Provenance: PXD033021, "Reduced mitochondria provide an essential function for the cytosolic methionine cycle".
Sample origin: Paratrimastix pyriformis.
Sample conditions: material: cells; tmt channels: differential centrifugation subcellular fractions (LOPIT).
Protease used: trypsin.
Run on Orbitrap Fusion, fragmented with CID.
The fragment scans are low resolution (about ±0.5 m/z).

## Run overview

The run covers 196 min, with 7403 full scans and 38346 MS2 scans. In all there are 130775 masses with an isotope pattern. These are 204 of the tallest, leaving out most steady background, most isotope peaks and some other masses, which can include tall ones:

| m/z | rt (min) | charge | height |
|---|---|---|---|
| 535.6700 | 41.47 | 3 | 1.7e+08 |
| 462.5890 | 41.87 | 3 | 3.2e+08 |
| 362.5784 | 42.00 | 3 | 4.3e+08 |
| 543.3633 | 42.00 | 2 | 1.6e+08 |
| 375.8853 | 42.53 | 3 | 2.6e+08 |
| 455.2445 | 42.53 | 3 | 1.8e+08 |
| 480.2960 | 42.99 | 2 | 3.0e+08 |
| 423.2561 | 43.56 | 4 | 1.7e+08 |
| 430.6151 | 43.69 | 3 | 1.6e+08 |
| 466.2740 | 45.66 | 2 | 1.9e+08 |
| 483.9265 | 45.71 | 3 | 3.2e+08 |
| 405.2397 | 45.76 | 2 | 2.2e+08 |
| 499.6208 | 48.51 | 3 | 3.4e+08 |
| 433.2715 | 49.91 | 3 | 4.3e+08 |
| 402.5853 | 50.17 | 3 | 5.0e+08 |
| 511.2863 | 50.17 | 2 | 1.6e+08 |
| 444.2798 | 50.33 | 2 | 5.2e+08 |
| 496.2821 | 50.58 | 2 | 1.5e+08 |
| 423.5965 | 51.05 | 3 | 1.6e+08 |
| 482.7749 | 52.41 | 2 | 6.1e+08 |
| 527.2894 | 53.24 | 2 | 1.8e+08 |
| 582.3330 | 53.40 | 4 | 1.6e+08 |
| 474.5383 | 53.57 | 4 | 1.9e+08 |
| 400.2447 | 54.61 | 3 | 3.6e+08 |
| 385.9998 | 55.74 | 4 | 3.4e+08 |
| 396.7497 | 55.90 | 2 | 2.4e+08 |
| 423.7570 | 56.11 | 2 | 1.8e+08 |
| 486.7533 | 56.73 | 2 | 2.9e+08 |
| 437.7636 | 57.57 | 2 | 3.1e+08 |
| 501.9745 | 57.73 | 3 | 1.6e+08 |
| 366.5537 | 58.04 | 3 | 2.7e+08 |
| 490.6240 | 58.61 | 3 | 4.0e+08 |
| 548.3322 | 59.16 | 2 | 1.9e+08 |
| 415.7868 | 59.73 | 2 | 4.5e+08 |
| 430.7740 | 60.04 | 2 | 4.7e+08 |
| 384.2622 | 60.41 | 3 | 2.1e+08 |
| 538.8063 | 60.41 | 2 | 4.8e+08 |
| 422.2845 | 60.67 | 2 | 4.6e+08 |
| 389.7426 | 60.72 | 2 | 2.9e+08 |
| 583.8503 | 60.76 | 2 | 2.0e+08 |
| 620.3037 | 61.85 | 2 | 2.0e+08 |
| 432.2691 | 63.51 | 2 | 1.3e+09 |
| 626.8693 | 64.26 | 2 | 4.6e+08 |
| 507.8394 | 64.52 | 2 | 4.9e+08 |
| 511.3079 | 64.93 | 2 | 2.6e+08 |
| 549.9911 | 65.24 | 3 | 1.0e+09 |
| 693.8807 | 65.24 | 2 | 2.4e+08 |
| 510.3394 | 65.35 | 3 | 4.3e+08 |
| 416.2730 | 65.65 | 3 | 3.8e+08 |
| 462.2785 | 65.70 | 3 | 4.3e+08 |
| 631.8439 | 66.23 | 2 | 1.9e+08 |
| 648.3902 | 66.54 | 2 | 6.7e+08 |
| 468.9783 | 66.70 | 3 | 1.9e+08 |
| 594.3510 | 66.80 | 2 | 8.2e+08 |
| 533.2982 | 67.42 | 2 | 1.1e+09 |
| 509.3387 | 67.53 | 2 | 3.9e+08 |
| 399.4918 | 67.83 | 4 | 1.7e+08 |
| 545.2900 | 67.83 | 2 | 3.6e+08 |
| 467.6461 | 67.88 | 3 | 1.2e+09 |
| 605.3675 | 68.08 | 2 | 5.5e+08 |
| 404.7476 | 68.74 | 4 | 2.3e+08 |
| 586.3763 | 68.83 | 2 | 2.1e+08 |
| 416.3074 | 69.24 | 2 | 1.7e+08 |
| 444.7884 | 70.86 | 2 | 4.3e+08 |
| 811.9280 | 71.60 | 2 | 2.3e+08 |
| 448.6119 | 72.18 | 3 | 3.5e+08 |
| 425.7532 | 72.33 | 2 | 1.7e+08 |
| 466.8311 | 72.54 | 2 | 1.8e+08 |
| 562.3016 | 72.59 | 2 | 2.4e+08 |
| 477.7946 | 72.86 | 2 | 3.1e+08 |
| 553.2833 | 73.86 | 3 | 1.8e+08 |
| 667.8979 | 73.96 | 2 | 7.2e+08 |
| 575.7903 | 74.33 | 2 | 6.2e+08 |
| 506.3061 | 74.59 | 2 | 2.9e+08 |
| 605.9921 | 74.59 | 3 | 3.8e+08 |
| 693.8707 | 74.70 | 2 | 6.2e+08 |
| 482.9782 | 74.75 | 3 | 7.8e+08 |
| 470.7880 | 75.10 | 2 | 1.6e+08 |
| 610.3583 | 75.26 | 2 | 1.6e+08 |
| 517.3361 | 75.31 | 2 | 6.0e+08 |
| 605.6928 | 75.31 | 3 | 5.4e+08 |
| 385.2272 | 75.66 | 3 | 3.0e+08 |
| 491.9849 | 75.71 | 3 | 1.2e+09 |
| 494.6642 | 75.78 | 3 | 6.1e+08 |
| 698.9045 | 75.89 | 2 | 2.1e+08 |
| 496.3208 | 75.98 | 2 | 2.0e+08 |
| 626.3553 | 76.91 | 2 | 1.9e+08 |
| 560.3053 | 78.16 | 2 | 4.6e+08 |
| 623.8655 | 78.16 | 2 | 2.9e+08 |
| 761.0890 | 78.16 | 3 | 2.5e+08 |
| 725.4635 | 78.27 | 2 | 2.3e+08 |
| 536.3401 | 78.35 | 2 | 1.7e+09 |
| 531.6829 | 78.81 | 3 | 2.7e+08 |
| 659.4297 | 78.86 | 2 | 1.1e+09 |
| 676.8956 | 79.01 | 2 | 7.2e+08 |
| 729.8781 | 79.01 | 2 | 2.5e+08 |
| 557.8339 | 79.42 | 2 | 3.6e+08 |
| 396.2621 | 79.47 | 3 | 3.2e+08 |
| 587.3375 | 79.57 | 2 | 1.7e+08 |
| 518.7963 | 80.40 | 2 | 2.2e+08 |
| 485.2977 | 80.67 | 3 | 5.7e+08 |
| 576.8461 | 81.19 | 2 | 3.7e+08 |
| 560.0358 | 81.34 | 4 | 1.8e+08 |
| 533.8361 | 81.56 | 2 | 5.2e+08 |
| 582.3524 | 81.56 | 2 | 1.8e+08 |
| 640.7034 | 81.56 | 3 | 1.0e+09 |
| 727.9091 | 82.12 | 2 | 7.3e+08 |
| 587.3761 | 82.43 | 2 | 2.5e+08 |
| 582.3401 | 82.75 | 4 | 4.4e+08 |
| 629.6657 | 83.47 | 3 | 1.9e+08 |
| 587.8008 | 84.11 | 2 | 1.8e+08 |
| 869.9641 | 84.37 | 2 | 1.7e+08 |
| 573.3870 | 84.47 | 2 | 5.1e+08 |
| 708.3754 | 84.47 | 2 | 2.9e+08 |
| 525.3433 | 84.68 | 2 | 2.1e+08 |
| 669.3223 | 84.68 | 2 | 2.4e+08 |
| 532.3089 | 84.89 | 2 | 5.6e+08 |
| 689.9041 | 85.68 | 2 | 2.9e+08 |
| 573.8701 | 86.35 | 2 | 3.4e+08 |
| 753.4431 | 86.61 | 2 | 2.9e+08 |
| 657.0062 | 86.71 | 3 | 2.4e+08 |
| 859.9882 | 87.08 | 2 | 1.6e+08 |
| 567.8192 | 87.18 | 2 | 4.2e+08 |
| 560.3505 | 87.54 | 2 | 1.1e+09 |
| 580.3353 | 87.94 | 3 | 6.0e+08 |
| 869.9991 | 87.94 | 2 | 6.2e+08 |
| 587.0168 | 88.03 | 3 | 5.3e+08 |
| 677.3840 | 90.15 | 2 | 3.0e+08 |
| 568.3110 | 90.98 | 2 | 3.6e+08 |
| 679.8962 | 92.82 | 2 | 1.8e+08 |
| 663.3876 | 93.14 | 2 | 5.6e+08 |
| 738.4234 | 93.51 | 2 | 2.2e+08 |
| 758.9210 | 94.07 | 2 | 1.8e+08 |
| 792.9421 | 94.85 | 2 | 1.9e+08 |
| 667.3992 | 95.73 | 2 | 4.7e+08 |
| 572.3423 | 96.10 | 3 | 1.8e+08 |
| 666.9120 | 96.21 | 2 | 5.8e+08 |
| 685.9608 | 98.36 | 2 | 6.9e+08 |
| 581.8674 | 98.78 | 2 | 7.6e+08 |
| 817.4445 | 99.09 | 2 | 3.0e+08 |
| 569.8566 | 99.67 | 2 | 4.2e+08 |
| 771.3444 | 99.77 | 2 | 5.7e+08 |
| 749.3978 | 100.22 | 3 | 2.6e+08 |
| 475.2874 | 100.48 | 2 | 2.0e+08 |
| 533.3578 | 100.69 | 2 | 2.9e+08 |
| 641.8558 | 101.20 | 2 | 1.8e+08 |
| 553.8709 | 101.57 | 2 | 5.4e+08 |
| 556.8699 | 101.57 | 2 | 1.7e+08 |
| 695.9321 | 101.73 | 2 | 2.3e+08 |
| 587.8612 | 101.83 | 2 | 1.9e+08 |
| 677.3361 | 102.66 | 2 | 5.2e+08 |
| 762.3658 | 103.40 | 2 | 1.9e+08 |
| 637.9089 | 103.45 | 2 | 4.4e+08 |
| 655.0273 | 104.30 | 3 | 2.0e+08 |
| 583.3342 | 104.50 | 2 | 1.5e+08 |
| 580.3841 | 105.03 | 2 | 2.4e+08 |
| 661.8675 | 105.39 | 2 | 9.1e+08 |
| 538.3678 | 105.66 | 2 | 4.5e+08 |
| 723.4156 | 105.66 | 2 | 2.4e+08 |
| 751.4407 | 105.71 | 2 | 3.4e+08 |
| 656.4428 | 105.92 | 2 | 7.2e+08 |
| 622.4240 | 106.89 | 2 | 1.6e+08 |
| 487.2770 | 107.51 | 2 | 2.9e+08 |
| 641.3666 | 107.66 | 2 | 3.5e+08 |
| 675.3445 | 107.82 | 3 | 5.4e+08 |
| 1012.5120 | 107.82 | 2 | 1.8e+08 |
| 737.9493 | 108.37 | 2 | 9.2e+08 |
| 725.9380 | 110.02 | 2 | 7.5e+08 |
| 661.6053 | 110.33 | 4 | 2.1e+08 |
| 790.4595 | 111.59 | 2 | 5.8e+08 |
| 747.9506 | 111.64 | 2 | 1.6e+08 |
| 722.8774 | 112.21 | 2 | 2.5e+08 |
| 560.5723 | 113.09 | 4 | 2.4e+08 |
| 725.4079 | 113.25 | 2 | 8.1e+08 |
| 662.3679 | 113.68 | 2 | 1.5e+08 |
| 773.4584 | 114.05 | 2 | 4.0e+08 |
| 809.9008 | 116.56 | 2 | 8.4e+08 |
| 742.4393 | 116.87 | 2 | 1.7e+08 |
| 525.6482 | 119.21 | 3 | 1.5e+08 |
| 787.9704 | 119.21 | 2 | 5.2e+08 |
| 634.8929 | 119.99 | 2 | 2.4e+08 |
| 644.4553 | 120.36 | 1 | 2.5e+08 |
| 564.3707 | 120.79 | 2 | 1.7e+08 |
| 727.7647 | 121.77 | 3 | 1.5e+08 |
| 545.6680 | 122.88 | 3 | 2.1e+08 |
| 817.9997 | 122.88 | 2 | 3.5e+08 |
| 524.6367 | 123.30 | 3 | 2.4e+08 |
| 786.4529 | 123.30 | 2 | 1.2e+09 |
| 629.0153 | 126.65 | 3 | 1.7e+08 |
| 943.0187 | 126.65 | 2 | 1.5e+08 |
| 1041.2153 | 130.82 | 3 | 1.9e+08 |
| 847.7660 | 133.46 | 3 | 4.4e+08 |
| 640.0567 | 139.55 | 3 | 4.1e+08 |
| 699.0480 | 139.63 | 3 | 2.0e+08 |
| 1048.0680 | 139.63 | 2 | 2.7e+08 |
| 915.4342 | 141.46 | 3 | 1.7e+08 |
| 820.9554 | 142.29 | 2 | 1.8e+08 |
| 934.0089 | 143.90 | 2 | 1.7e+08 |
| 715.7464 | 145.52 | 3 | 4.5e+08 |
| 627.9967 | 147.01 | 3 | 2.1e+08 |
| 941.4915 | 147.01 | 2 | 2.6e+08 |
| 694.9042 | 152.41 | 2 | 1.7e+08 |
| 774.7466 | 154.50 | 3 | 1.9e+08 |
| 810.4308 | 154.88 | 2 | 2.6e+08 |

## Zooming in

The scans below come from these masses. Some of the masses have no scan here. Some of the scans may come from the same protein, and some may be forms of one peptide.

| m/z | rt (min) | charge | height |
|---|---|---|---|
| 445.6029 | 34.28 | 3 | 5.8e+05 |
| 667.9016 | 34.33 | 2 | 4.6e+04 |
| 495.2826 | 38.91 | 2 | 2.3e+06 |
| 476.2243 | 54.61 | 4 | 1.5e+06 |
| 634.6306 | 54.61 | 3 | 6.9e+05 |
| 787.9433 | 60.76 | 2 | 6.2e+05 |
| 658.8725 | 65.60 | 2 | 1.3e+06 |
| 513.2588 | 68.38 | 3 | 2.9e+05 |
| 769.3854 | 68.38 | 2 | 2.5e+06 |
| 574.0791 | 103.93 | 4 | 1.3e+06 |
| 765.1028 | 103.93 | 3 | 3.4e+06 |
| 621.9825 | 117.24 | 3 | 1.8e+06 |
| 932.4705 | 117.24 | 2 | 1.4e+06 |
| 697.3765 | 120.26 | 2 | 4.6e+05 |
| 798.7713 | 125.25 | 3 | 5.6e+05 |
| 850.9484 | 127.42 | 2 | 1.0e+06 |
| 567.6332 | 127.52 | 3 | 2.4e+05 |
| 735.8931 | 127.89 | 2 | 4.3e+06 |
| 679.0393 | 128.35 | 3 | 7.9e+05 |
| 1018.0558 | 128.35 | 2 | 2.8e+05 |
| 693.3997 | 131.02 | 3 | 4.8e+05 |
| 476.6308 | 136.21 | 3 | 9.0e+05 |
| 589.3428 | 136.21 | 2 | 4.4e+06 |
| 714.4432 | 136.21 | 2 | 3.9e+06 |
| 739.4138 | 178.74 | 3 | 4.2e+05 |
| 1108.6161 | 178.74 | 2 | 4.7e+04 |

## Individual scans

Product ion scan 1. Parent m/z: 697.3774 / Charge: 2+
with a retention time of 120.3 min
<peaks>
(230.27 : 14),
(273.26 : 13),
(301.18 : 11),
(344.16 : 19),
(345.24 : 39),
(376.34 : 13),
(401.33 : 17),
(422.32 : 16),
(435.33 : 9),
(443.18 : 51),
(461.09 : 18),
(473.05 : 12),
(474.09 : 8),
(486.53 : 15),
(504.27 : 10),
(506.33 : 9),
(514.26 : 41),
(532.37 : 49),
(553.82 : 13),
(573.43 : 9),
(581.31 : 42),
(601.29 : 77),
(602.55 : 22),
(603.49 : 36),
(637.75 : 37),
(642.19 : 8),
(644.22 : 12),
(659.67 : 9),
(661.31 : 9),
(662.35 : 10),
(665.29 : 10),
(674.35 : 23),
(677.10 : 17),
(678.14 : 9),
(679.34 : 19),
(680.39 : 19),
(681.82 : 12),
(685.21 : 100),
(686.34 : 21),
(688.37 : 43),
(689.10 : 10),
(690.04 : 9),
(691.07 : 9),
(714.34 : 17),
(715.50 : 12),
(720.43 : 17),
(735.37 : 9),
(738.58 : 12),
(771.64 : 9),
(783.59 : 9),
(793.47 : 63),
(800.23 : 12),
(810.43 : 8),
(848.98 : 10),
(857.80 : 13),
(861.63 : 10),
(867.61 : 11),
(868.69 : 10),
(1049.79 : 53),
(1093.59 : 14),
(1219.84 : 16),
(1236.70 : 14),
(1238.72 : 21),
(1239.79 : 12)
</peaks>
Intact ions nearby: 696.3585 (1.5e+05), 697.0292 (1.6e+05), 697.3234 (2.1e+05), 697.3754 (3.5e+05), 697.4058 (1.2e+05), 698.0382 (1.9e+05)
Candidates, best first:
1. [TMT6plex]-AGQDIFNMLR | 99%
Peaks accounted for: b4 (601.29), y6 (793.47), p-H2O++ (688.37), b5 (714.34), b3 (486.53), y9 (1093.59), a1 (273.26), b1 (301.18), b6 (861.63), a4 (573.43)

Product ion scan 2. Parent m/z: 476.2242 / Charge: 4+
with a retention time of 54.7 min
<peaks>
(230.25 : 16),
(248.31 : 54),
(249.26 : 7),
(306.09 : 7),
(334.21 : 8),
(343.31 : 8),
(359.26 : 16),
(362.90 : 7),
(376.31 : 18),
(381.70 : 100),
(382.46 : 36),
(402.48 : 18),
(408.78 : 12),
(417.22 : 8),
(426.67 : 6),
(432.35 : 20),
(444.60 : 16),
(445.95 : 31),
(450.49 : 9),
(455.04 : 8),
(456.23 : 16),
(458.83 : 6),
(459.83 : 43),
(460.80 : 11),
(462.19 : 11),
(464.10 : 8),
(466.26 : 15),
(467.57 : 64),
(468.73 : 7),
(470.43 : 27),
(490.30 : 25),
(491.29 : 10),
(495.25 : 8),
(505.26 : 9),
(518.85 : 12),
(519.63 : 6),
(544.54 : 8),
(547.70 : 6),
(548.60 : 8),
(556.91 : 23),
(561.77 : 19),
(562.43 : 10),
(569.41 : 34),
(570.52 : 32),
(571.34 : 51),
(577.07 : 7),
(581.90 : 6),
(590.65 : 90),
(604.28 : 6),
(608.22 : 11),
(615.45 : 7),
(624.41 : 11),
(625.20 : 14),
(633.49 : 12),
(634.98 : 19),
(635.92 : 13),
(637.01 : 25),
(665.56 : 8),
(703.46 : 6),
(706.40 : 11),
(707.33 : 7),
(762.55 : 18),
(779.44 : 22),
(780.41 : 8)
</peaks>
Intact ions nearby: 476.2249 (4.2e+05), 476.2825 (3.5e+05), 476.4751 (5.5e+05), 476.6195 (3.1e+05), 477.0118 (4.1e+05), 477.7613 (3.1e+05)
Candidates, best first:
1. [TMT6plex]-EMFQTHHPGLC[Carbamidomethyl]C[Carbamidomethyl]R | 99%
Peaks accounted for: y6++ (381.70), y3++ (248.31), y9++ (569.41), b2 (490.30), y6 (762.55), b1 (359.26), y8++ (518.85), y10++ (633.49), y4 (608.22), b2 M+1 (491.29), y7++ (450.49), y3 (495.25)

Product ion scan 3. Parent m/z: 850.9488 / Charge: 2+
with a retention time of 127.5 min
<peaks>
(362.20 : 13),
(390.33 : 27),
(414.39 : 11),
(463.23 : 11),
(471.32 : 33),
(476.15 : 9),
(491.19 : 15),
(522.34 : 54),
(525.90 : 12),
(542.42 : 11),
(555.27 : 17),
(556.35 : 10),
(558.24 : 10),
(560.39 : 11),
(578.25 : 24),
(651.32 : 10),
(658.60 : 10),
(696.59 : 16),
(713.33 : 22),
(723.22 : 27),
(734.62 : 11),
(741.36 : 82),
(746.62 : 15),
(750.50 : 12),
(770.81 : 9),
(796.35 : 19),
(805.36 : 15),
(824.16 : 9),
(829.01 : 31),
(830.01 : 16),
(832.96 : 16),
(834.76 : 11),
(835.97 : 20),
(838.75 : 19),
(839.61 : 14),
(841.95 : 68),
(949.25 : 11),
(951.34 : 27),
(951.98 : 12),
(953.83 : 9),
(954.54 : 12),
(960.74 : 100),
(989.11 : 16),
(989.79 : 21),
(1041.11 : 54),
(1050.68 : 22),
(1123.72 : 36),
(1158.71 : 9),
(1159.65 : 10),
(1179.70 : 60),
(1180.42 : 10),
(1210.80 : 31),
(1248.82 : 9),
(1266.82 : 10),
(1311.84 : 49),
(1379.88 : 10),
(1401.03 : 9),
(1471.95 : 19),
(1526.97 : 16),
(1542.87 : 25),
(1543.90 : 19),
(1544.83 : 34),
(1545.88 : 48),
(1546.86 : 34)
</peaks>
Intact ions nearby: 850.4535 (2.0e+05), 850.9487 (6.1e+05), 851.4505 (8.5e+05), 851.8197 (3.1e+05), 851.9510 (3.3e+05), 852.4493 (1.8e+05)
Candidates, best first:
1. [TMT6plex]-C[Carbamidomethyl]TSYPLVESIFR | 99%
Peaks accounted for: y8 (960.74), b4 (741.36), p-H2O++ (841.95), b8 (1179.70), y4 (522.34), y11 (1311.84), y9 (1123.72), y10 (1210.80), b1 (390.33), b3 (578.25), b7 (1050.68), a4 (713.33), b5 (838.75), b11 (1526.97), b2 (491.19), a1 (362.20), y6 (750.50), a2 (463.23), b3-H2O (560.39), b10 (1379.88), y5 (651.32), b9 (1266.82), b9-H2O (1248.82)

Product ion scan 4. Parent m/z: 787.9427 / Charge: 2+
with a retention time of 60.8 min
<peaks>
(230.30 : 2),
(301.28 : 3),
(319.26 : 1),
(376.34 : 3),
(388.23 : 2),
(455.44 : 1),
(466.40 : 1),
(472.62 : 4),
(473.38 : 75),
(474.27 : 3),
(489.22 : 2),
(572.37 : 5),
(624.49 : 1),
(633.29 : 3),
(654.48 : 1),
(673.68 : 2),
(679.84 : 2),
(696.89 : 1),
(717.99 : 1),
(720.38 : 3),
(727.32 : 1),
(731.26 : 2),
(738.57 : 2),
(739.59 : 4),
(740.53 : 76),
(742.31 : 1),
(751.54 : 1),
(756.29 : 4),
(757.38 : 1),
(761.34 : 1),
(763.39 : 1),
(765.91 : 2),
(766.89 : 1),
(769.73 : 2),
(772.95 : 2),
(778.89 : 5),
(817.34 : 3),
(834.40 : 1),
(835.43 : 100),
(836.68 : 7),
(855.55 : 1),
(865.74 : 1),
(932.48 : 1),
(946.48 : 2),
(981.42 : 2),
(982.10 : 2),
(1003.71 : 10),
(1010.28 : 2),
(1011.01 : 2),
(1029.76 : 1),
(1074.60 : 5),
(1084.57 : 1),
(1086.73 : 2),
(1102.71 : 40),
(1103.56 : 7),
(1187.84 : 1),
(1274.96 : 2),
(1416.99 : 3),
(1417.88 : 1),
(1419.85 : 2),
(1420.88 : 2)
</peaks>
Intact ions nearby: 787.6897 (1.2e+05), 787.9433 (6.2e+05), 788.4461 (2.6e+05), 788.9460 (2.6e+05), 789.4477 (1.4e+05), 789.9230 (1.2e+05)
Candidates, best first:
1. [TMT6plex]-ASTGSSDPAVPK[TMT6plex] | 99%
Peaks accounted for: b7 (835.43), y5 (740.53), y2 (473.38), b10 (1102.71), b9 (1003.71), b10 M+1 (1103.56), a10 (1074.60), p-H2O++ (778.89), y3 (572.37), b5 (633.29), b7-H2O (817.34), y2 M+1 (474.27), b6 (720.38), y1 (376.34), b1 (301.28), b8 (932.48)

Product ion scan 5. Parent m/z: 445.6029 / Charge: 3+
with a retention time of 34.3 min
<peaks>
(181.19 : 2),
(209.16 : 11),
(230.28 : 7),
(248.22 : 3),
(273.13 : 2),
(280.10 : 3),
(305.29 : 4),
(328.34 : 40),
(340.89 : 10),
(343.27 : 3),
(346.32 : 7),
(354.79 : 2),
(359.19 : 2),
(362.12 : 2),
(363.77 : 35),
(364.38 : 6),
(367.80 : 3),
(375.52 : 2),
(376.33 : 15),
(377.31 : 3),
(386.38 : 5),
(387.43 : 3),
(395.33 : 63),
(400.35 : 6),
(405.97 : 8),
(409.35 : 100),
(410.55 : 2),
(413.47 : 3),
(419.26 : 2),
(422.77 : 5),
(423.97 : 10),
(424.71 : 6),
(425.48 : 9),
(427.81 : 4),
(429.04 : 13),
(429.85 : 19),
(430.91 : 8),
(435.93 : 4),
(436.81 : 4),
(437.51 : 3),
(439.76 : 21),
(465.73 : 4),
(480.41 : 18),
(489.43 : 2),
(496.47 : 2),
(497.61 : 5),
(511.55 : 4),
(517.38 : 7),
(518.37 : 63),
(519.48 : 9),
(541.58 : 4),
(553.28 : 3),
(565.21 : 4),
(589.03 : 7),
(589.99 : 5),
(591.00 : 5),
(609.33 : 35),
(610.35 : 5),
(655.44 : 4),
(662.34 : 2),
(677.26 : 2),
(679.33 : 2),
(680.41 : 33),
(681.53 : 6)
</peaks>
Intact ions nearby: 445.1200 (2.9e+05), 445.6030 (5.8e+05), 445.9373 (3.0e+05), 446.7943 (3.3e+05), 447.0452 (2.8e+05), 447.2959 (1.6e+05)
Candidates, best first:
1. [TMT6plex]-LHEAHAAK[TMT6plex] | 99%
Peaks accounted for: b5++ (409.35), y3 (518.37), y4++ (328.34), b3 (609.33), y5++ (363.77), b4 (680.41), p-H2O+++ (439.76), b2 or b7++ (480.41), y1 (376.33), b4++ (340.89), y3 M+1 (519.48), b4 M+1 (681.53), b3 M+1 (610.35), y4 (655.44), b1 (343.27), y1 M+1 (377.31)

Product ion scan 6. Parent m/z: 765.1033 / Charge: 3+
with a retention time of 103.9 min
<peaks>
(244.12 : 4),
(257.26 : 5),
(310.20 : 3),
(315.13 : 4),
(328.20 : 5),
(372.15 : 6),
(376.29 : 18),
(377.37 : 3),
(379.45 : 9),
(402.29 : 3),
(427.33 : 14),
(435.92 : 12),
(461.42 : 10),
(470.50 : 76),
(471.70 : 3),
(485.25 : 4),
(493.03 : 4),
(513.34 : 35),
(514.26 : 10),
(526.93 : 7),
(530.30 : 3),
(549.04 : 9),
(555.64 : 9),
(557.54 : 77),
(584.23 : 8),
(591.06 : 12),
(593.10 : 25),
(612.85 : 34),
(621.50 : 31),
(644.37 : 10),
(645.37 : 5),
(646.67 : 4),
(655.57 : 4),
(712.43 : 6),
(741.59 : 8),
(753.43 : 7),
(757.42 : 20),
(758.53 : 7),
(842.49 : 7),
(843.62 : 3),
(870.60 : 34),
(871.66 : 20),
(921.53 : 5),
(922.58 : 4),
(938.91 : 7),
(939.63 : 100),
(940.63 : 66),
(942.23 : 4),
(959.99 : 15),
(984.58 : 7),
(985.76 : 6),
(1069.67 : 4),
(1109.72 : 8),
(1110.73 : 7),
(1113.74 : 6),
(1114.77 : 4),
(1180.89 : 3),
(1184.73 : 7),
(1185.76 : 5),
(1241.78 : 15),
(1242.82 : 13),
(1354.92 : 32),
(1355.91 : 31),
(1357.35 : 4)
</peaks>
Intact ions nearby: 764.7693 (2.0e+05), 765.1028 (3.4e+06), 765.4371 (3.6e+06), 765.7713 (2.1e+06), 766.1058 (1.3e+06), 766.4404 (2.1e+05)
Candidates, best first:
1. [TMT6plex]-TAQNLLNEAGLPTEVHK[TMT6plex] | 99%
Peaks accounted for: y6 (939.63), b8++ (557.54), y6++ (470.50), y6 M+1 (940.63), y2 (513.34), b6 (870.60), b11 (1354.92), b10++ (621.50), b11 M+1 (1355.91), b9++ (593.10), b5 (757.42), b6 M+1 (871.66), y1 (376.29), b16++ (959.99), b10 (1241.78), b10 M+1 (1242.82), b6++ (435.92), y9++ (591.06), y2 M+1 (514.26), b4 (644.37), y8++ (555.64), b5++ (379.45), y8 (1109.72), y4 (741.59), b7 (984.58), b9 (1184.73), y7++ (526.93), y8 M+1 (1110.73), b5 M+1 (758.53), y5 (842.49), y11++ (712.43), b7 M+1 (985.76), b8 (1113.74), y6-H2O (921.53), y2++ (257.26), b4 M+1 (645.37), b9 M+1 (1185.76), b8 M+1 (1114.77), y10++ (655.57), b2 (402.29), b3 (530.30), y9 (1180.89), y1 M+1 (377.37), y5 M+1 (843.62)

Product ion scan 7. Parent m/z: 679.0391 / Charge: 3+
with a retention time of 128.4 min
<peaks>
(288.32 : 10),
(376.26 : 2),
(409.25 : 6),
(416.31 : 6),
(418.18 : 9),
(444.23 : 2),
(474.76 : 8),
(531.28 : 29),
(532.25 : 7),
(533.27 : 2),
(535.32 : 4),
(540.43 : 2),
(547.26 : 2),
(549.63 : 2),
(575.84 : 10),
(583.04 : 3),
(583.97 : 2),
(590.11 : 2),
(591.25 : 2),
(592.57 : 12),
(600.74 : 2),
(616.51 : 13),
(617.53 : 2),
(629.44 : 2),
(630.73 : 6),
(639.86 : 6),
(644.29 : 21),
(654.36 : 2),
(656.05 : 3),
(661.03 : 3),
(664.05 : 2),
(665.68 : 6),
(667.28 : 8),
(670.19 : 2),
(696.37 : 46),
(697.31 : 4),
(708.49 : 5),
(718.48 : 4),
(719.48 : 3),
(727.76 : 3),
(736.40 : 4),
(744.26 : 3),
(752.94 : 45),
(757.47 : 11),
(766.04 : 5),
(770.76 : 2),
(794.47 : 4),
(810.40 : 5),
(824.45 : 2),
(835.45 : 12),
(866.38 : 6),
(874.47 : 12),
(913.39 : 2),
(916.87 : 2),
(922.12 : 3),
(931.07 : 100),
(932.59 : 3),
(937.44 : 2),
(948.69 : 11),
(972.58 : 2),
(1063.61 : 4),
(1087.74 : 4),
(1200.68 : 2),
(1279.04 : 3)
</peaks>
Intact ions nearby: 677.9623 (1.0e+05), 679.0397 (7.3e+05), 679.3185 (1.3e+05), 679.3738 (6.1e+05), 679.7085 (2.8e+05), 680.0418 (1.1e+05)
Candidates, best first:
1. [TMT6plex]-SFAGGSVIDSQLIDQIR | 99%
Peaks accounted for: b16++ (931.07), b12++ (696.37), b13++ (752.94), y4 (531.28), y5 (644.29), b4 or y10-NH3++ (592.57), b15++ (874.47), b7 (835.45), b8 (948.69), y6 (757.47), b10++ (575.84), y2 (288.32), b7++ (418.18), b8++ (474.76), y4 M+1 (532.25), b11++ (639.86), y3 (416.31), y9 (1087.74), b6-H2O (718.48), b3 (535.32), b9 (1063.61), b6 (736.40), y8 (972.58), y10 (1200.68)

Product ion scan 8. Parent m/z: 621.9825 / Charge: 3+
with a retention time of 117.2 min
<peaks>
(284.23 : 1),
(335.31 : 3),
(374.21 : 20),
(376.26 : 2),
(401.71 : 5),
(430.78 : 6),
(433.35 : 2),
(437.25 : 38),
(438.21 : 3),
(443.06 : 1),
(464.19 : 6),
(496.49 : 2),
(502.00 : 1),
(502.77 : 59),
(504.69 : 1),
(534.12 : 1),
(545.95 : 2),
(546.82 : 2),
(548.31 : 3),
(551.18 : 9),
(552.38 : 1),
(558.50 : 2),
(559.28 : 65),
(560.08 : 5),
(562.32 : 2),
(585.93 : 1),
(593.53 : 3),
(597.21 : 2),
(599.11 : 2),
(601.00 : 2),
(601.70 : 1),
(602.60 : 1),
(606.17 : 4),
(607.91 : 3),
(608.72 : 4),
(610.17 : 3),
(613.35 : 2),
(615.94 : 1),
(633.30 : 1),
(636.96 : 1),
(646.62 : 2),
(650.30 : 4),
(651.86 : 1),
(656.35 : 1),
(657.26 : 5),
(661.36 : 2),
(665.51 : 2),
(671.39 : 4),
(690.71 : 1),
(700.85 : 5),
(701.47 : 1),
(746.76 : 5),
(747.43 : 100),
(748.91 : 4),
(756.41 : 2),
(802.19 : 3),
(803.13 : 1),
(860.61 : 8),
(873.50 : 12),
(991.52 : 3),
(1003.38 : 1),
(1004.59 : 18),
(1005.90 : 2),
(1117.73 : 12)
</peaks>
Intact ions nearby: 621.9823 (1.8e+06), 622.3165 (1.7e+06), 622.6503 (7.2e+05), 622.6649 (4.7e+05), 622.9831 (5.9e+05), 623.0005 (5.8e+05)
Candidates, best first:
1. [TMT6plex]-QIAEMAMLPVSEC[Carbamidomethyl]R | 99%
Peaks accounted for: y6 (747.43), b8++ (559.28), b7++ (502.77), b6++ (437.25), y6++ (374.21), b7 (1004.59), b8 (1117.73), b6 (873.50), y4 (551.18), y7 (860.61), y7++ (430.78), y3 (464.19), b11++ (700.85), b4 (671.39), y5 (650.30), b9++ (607.91), y8 (991.52), y2 (335.31), b12-H2O++ (756.41), y4 M+1 (552.38)

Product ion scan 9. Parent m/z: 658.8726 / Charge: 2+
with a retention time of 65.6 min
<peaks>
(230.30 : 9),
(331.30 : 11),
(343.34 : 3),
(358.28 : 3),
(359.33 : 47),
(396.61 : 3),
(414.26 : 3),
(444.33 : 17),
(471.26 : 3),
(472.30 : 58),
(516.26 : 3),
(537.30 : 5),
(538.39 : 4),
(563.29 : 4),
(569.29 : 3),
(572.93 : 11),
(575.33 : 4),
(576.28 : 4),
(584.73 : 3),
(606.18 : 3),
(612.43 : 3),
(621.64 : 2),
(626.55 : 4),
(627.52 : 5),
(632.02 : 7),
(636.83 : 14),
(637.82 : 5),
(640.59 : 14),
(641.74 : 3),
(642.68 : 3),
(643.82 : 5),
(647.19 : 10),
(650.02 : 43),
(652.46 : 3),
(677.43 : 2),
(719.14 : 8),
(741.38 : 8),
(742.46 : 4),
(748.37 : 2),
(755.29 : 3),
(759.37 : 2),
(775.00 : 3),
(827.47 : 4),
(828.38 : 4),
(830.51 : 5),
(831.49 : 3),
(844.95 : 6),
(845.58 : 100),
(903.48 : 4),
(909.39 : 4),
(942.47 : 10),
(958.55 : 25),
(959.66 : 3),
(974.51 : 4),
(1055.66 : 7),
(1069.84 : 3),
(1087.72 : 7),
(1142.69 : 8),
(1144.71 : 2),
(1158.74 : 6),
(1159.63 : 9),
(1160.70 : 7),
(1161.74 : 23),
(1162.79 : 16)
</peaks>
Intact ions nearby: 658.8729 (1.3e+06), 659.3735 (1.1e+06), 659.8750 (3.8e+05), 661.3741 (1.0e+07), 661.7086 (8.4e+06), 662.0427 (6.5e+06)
Candidates, best first:
1. [TMT6plex]-EIPATSNISR | 99%
Peaks accounted for: y8 (845.58), b2 (472.30), b1 (359.33), p-H2O++ (650.02), y9 (958.55), a2 (444.33), b4 (640.59), a1 (331.30), b7 (942.47), b5 (741.38), b9 (1142.69), b8 (1055.66), b5 M+1 (742.46), y5 (576.28), y8-H2O (827.47), y9 M+1 (959.66), a4 (612.43), y3-NH3 (358.28), b3 (569.29), b4 M+1 (641.74), y6 (677.43), y7 (748.37)

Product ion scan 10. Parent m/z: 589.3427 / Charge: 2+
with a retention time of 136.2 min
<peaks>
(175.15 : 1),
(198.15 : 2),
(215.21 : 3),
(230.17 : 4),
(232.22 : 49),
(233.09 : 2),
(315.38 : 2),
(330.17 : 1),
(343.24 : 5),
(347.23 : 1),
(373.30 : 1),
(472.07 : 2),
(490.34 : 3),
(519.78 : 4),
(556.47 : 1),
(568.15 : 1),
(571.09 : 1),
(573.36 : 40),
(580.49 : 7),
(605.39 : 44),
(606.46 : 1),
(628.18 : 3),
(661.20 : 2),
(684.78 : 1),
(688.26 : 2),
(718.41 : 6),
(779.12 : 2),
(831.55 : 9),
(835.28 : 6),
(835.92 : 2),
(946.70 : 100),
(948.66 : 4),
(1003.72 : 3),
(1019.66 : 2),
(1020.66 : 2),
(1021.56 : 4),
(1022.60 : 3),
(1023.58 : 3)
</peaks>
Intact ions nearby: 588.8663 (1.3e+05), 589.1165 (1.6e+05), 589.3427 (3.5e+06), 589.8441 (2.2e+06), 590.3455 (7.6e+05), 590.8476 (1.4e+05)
Candidates, best first:
1. [TMT6plex]-LFDLLDGR | 99%
Peaks accounted for: b6 (946.70), y2 (232.22), b3 (605.39), y5 (573.36), b5 (831.55), p-H2O++ (580.49), b4 (718.41), b1 (343.24), b2 (490.34), y2-NH3 (215.21), b7 (1003.72), a1 (315.38), y1 (175.15), y3 (347.23), b3 M+1 (606.46)

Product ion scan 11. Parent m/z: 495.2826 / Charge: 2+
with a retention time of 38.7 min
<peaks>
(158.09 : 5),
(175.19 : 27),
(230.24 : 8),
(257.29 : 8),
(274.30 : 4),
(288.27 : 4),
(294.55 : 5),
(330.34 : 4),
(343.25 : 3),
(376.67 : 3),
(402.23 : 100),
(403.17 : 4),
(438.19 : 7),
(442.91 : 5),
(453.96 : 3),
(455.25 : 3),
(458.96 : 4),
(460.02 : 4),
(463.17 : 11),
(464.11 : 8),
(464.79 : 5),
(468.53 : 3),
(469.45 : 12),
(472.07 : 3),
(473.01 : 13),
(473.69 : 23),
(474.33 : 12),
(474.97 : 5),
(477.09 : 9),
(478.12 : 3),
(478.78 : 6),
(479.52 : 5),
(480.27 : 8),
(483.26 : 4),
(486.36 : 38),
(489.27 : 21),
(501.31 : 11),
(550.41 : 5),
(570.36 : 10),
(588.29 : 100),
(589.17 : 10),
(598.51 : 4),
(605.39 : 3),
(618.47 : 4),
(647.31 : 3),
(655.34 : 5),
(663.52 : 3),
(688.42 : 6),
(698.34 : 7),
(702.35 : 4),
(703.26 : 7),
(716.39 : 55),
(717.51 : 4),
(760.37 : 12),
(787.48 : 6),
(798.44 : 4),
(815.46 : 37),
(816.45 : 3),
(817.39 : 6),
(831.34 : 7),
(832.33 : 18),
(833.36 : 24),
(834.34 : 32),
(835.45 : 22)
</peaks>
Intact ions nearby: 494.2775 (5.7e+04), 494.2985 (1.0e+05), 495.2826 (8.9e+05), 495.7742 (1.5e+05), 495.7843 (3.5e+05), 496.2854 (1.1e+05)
Candidates, best first:
1. [TMT6plex]-GDVSQVR | 99%
Peaks accounted for: y5 or b4 (588.29), y3 or b2 (402.23), b5 (716.39), p-H2O++ (486.36), b6 (815.46), y1 (175.19), y4 (489.27), b3 (501.31), b4-H2O or y5-H2O (570.36), b5-H2O (698.34), a6 (787.48), a5 (688.42), y1-NH3 (158.09), b5 M+1 (717.51), b6-NH3 (798.44), b3-H2O (483.26), y2 (274.30), b6 M+1 (816.45)

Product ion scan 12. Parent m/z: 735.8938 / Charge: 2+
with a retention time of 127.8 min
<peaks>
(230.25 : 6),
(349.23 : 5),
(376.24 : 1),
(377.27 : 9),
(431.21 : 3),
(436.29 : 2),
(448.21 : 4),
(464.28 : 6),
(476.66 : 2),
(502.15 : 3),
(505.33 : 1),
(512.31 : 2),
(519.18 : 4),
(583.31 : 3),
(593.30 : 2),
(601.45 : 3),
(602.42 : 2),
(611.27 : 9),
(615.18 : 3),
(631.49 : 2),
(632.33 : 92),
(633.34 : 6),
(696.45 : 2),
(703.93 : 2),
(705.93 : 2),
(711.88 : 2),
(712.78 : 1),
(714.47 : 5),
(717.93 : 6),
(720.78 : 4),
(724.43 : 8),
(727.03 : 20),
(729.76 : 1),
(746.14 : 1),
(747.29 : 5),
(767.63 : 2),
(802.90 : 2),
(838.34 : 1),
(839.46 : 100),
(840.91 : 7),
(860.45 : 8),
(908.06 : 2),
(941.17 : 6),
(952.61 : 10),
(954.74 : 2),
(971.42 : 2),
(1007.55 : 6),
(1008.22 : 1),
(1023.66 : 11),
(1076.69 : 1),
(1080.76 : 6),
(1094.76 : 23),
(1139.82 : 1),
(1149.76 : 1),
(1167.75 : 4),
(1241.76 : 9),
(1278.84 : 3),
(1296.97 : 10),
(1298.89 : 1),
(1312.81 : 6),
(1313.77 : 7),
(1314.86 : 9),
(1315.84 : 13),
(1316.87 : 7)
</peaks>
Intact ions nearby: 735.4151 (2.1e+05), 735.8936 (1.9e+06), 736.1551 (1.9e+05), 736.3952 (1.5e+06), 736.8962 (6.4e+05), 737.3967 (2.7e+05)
Candidates, best first:
1. [TMT6plex]-FSFIDLAGSER | 99%
Peaks accounted for: b5 (839.46), y6 (632.33), y10 (1094.76), p-H2O++ (727.03), b7 (1023.66), b6 (952.61), b1 (377.27), b3 (611.27), b4 (724.43), y8 (860.45), y6 M+1 (633.34), b2 (464.28), y9 (1007.55), b8 (1080.76), y7 (747.29), a1 (349.23), y4 (448.21), y5 (519.18), b9 (1167.75), y4-NH3 (431.21), a3 (583.31), b3-H2O (593.30), a4 (696.45), a2 (436.29)

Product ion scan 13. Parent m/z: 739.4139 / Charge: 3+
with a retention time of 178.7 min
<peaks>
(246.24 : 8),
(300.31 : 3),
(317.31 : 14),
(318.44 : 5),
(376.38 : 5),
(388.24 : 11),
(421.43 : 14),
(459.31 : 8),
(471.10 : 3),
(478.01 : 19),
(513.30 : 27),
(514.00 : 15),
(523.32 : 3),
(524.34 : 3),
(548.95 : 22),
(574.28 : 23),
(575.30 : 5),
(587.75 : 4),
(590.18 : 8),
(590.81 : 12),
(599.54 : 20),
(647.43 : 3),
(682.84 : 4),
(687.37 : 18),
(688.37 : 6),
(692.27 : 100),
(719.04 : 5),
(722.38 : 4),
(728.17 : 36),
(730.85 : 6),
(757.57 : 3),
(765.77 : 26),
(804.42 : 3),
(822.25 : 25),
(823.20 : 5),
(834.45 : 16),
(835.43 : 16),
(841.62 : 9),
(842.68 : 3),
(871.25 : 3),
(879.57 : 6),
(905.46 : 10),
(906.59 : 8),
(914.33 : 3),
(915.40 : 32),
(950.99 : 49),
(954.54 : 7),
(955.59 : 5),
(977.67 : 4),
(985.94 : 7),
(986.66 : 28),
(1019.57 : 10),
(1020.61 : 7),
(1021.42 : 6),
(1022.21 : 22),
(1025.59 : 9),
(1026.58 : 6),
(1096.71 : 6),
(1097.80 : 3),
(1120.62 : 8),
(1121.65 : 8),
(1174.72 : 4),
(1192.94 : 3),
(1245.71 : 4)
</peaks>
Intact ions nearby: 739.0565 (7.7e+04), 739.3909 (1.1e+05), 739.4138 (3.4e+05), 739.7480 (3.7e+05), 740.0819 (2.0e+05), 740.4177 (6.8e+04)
Candidates, best first:
1. [TMT6plex]-AAVGAELLAATNAFLDAAAAR | 99%
Peaks accounted for: b13++ (692.27), b18++ (950.99), b17++ (915.40), b9++ (513.30), b14++ (765.77), b15++ (822.25), y6 (574.28), b10++ (548.95), b11++ (599.54), b8++ (478.01), y7 (687.37), y8 (834.45), b7++ (421.43), y3 (317.31), b11-H2O++ or b11-NH3++ (590.81), y4 (388.24), y10 (1019.57), y9 (905.46), b7 (841.62), b9 (1025.59), y5 (459.31), y2 (246.24), y11 (1120.62), b8 (954.54), y10 M+1 (1020.61), b19++ (985.94), b16++ (879.57), b10 (1096.71), b9 M+1 (1026.58), y6 M+1 (575.30), b8 M+1 (955.59), b13-H2O++ (682.84), b12-H2O++ (647.43), b7 M+1 (842.68), b10 M+1 (1097.80)

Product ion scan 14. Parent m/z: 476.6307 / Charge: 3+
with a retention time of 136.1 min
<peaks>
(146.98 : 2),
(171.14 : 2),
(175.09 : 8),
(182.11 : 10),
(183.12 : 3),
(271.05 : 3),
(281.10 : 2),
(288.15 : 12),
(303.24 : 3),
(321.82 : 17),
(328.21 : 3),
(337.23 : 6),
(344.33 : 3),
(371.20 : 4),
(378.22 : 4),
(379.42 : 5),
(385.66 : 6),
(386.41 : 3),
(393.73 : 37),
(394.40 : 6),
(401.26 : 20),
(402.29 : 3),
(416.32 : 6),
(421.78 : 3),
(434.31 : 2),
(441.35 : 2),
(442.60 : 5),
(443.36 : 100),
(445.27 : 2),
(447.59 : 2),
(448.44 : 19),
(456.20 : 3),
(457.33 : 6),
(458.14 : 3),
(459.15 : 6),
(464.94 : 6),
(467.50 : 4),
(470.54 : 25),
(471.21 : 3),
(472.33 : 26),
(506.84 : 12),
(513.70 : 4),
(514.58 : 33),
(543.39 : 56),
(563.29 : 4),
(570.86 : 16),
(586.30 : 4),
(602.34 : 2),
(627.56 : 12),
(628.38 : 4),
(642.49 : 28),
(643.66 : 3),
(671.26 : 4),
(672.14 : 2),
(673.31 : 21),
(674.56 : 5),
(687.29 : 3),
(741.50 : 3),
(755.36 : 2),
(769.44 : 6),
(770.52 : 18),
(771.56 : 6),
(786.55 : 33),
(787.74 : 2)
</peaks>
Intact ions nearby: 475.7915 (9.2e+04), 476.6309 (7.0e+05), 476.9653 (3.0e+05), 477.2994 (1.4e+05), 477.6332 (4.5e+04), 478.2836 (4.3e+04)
Candidates, best first:
1. [TMT6plex]-EVGSAIVAAILR | 99%
Peaks accounted for: b7++ (443.36), y5 (543.39), b6++ (393.73), b9++ (514.58), b6 (786.55), y6 (642.49), y4 (472.33), b5 (673.31), y3 (401.26), y9-H2O++ (448.44), y6++ (321.82), b10++ (570.86), b11++ (627.56), y2 (288.15), y1 (175.09), y9++ (457.33), y7++ (378.22), y6 M+1 (643.66), y3 M+1 (402.29), b6 M+1 (787.74), b4 (602.34)

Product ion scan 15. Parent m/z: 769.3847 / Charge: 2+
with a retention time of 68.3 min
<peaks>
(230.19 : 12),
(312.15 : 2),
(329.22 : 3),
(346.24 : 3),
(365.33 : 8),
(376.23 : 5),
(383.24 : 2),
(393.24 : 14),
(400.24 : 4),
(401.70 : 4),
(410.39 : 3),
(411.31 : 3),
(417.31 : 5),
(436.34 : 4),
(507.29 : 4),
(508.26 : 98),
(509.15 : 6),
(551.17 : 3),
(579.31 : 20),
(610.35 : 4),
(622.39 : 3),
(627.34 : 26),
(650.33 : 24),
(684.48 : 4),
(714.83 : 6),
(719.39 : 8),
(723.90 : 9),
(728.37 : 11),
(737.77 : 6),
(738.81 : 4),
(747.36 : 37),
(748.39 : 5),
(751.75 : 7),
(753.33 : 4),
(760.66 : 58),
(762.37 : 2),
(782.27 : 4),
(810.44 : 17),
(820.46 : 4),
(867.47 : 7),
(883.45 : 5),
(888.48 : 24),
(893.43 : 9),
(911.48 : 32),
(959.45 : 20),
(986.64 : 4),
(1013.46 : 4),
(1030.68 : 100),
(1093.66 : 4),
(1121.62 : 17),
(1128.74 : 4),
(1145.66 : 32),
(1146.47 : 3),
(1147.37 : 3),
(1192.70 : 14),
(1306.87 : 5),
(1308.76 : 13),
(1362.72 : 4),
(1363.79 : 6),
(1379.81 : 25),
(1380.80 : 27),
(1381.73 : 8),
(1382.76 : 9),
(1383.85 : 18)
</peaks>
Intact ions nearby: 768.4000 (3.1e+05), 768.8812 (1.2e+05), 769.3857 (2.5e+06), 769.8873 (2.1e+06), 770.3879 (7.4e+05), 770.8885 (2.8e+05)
Candidates, best first:
1. [TMT6plex]-YDAAC[Carbamidomethyl]TPIANGR | 99%
Peaks accounted for: y10 (1030.68), b2 (508.26), p-H2O++ (760.66), y11 (1145.66), b6 (911.48), y6 (627.34), b4 (650.33), y8 (888.48), y9 (959.45), b3 (579.31), b8 (1121.62), b5 (810.44), b1 (393.24), b9 (1192.70), y7 (728.37), b6-H2O (893.43), a1 (365.33), b2 M+1 (509.15), b11 (1363.79), y4 (417.31), a6 (883.45), y10-NH3 (1013.46), y6-NH3 (610.35), a8 (1093.66), y4-NH3 (400.24), a4 (622.39), y3-NH3 (329.22), y3 (346.24), y11 M+1 (1146.47)

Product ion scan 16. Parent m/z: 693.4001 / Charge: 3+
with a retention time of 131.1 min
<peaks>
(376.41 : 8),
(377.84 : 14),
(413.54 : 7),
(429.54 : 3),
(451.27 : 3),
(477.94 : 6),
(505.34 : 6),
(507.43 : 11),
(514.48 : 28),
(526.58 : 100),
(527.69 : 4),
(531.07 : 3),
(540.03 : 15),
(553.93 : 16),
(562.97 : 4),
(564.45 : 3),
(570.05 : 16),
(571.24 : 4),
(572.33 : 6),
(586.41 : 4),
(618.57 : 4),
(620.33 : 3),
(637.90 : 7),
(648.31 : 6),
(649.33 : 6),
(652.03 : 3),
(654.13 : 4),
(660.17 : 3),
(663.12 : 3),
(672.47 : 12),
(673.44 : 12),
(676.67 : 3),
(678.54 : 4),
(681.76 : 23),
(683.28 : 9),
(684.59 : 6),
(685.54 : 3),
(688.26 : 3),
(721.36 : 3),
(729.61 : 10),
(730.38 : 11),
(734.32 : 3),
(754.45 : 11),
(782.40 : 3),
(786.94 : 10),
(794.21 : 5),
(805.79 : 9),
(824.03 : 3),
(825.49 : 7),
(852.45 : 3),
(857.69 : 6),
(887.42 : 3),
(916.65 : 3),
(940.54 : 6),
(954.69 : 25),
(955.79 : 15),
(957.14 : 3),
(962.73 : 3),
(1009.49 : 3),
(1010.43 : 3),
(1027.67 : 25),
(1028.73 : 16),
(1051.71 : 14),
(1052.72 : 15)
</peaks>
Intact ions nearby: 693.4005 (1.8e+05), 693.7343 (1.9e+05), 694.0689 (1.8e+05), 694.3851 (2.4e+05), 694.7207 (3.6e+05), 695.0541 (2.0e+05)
Candidates, best first:
1. [TMT6plex]-PVGSLAADSPPPPVLYLR | 99%
Peaks accounted for: y9++ (526.58), b9++ (514.48), b9 (1027.67), y8 (954.69), b9 M+1 (1028.73), b10-H2O++ (553.93), y10++ (570.05), y8 M+1 (955.79), y9 (1051.71), b6 (754.45), b15-H2O++ (805.79), b5 (683.28), b7 (825.49), b8 (940.54), y7 (857.69), y4 (564.45), y3 (451.27)

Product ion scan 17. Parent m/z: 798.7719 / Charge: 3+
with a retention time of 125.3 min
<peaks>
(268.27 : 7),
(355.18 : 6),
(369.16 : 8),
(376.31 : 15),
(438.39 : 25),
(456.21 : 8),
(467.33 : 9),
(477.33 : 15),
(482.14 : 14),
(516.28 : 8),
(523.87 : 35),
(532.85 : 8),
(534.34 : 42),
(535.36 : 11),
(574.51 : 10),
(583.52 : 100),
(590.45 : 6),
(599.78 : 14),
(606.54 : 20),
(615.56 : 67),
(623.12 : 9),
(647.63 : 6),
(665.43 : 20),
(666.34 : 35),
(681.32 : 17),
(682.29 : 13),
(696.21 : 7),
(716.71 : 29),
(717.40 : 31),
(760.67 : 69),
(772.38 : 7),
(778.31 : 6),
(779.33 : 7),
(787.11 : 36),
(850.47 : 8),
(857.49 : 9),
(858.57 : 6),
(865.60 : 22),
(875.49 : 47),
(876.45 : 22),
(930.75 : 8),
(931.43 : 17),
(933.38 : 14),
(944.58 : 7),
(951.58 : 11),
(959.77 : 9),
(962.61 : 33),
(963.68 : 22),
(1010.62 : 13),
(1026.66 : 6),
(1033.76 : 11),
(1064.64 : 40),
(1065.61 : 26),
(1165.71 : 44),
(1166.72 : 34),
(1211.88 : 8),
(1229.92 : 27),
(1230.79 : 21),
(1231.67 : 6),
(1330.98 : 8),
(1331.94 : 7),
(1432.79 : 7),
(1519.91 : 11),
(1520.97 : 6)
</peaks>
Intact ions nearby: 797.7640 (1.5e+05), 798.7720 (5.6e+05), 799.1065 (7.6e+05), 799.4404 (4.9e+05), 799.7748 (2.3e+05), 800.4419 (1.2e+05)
Candidates, best first:
1. [TMT6plex]-EFEGSATITPVASPLMGTK[TMT6plex] | 99%
Peaks accounted for: b9++ (583.52), b13++ (760.67), y10++ (615.56), y6 (875.49), b9 (1165.71), y3 (534.34), b8 (1064.64), y11++ (666.34), b9 M+1 (1166.72), y7 (962.61), y10 (1229.92), b8 M+1 (1065.61), y6++ (438.39), y6 M+1 (876.45), y7 M+1 (963.68), b15++ (865.60), y10 M+1 (1230.79), y4 (665.43), y10-H2O++ (606.54), b11++ (681.32), b16++ (931.43), y2 (477.33), y1 (376.31), b7-H2O (933.38), y7++ (482.14), y8 (1033.76), b7 (951.58), b13 (1519.91), y3 M+1 (535.36), b9-H2O++ (574.51), y6-H2O (857.49), b17++ (959.77), b10-H2O++ (623.12), b8++ (532.85), b6 (850.47), y3-H2O (516.28), y11 (1330.98), b5 (779.33), b12 (1432.79), y11 M+1 (1331.94), y7-H2O (944.58), b13 M+1 (1520.97), y5 (778.31)

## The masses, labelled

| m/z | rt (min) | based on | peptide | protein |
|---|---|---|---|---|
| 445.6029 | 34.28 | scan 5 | [TMT6plex]-LHEAHAAK[TMT6plex] | Tail specific protease domain-containing protein (A0ABQ8UJB3) |
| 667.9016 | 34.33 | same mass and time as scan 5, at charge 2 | [TMT6plex]-LHEAHAAK[TMT6plex] | Tail specific protease domain-containing protein (A0ABQ8UJB3) |
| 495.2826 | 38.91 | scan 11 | [TMT6plex]-GDVSQVR | C2 domain-containing protein (A0ABQ8UQL4) |
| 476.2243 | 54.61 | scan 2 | [TMT6plex]-EMFQTHHPGLC[Carbamidomethyl]C[Carbamidomethyl]R | C2 domain-containing protein (A0ABQ8UQL4) |
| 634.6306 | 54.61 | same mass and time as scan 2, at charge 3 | [TMT6plex]-EMFQTHHPGLC[Carbamidomethyl]C[Carbamidomethyl]R | C2 domain-containing protein (A0ABQ8UQL4) |
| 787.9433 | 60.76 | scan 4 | [TMT6plex]-ASTGSSDPAVPK[TMT6plex] | Tail specific protease domain-containing protein (A0ABQ8UJB3) |
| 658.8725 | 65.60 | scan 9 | [TMT6plex]-EIPATSNISR | DNA-directed RNA polymerase III subunit RPC3 (A0ABQ8URR7) |
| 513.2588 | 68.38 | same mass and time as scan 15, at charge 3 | [TMT6plex]-YDAAC[Carbamidomethyl]TPIANGR | Tail specific protease domain-containing protein (A0ABQ8UJB3) |
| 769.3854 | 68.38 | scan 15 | [TMT6plex]-YDAAC[Carbamidomethyl]TPIANGR | Tail specific protease domain-containing protein (A0ABQ8UJB3) |
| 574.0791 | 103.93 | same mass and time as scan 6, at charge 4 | [TMT6plex]-TAQNLLNEAGLPTEVHK[TMT6plex] | C2 domain-containing protein (A0ABQ8UQL4) |
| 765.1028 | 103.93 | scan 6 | [TMT6plex]-TAQNLLNEAGLPTEVHK[TMT6plex] | C2 domain-containing protein (A0ABQ8UQL4) |
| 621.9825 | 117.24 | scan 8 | [TMT6plex]-QIAEMAMLPVSEC[Carbamidomethyl]R | DNA-directed RNA polymerase III subunit RPC3 (A0ABQ8URR7) |
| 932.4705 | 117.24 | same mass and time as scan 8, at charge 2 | [TMT6plex]-QIAEMAMLPVSEC[Carbamidomethyl]R | DNA-directed RNA polymerase III subunit RPC3 (A0ABQ8URR7) |
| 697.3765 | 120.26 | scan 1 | [TMT6plex]-AGQDIFNMLR | Kinesin-like protein (A0ABQ8UPW0) |
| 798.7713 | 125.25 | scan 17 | [TMT6plex]-EFEGSATITPVASPLMGTK[TMT6plex] | C2 domain-containing protein (A0ABQ8UQL4) |
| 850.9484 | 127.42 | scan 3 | [TMT6plex]-C[Carbamidomethyl]TSYPLVESIFR | Kinesin-like protein (A0ABQ8UPW0) |
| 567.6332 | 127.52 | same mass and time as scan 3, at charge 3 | [TMT6plex]-C[Carbamidomethyl]TSYPLVESIFR | Kinesin-like protein (A0ABQ8UPW0) |
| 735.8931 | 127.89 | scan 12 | [TMT6plex]-FSFIDLAGSER | Kinesin-like protein (A0ABQ8UPW0) |
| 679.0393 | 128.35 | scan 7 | [TMT6plex]-SFAGGSVIDSQLIDQIR | Tail specific protease domain-containing protein (A0ABQ8UJB3) |
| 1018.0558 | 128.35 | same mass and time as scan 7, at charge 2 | [TMT6plex]-SFAGGSVIDSQLIDQIR | Tail specific protease domain-containing protein (A0ABQ8UJB3) |
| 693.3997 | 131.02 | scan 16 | [TMT6plex]-PVGSLAADSPPPPVLYLR | F-box domain-containing protein (A0ABQ8UFX7) |
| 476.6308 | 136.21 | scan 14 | [TMT6plex]-EVGSAIVAAILR | DNA-directed RNA polymerase III subunit RPC3 (A0ABQ8URR7) |
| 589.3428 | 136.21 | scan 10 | [TMT6plex]-LFDLLDGR | Kinesin-like protein (A0ABQ8UPW0) |
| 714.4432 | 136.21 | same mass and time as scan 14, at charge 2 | [TMT6plex]-EVGSAIVAAILR | DNA-directed RNA polymerase III subunit RPC3 (A0ABQ8URR7) |
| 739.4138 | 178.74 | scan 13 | [TMT6plex]-AAVGAELLAATNAFLDAAAAR | F-box domain-containing protein (A0ABQ8UFX7) |
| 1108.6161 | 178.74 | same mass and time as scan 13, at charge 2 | [TMT6plex]-AAVGAELLAATNAFLDAAAAR | F-box domain-containing protein (A0ABQ8UFX7) |

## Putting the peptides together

- Scans 1, 3, 10 and 12: 4 peptides of Kinesin-like protein (PAPYR_3105, A0ABQ8UPW0). These scans cover residues 198-209, 243-252, 273-280 and 353-363 of its 408 residues.
- Scans 2, 6, 11 and 17: 4 peptides of C2 domain-containing protein (PAPYR_5047, A0ABQ8UQL4). These scans cover residues 18-24, 42-54, 388-404 and 764-782 of its 950 residues.
- Scans 4, 5, 7 and 15: 4 peptides of Tail specific protease domain-containing protein (PAPYR_5995, A0ABQ8UJB3). These scans cover residues 41-52, 267-274, 296-312 and 436-447 of its 553 residues.
- Scans 8, 9 and 14: 3 peptides of DNA-directed RNA polymerase III subunit RPC3 (PAPYR_3445, A0ABQ8URR7). These scans cover residues 335-346, 370-379 and 454-467 of its 565 residues.
- Scans 13 and 16: 2 peptides of F-box domain-containing protein (PAPYR_6112, A0ABQ8UFX7). These scans cover residues 219-236 and 480-500 of its 630 residues.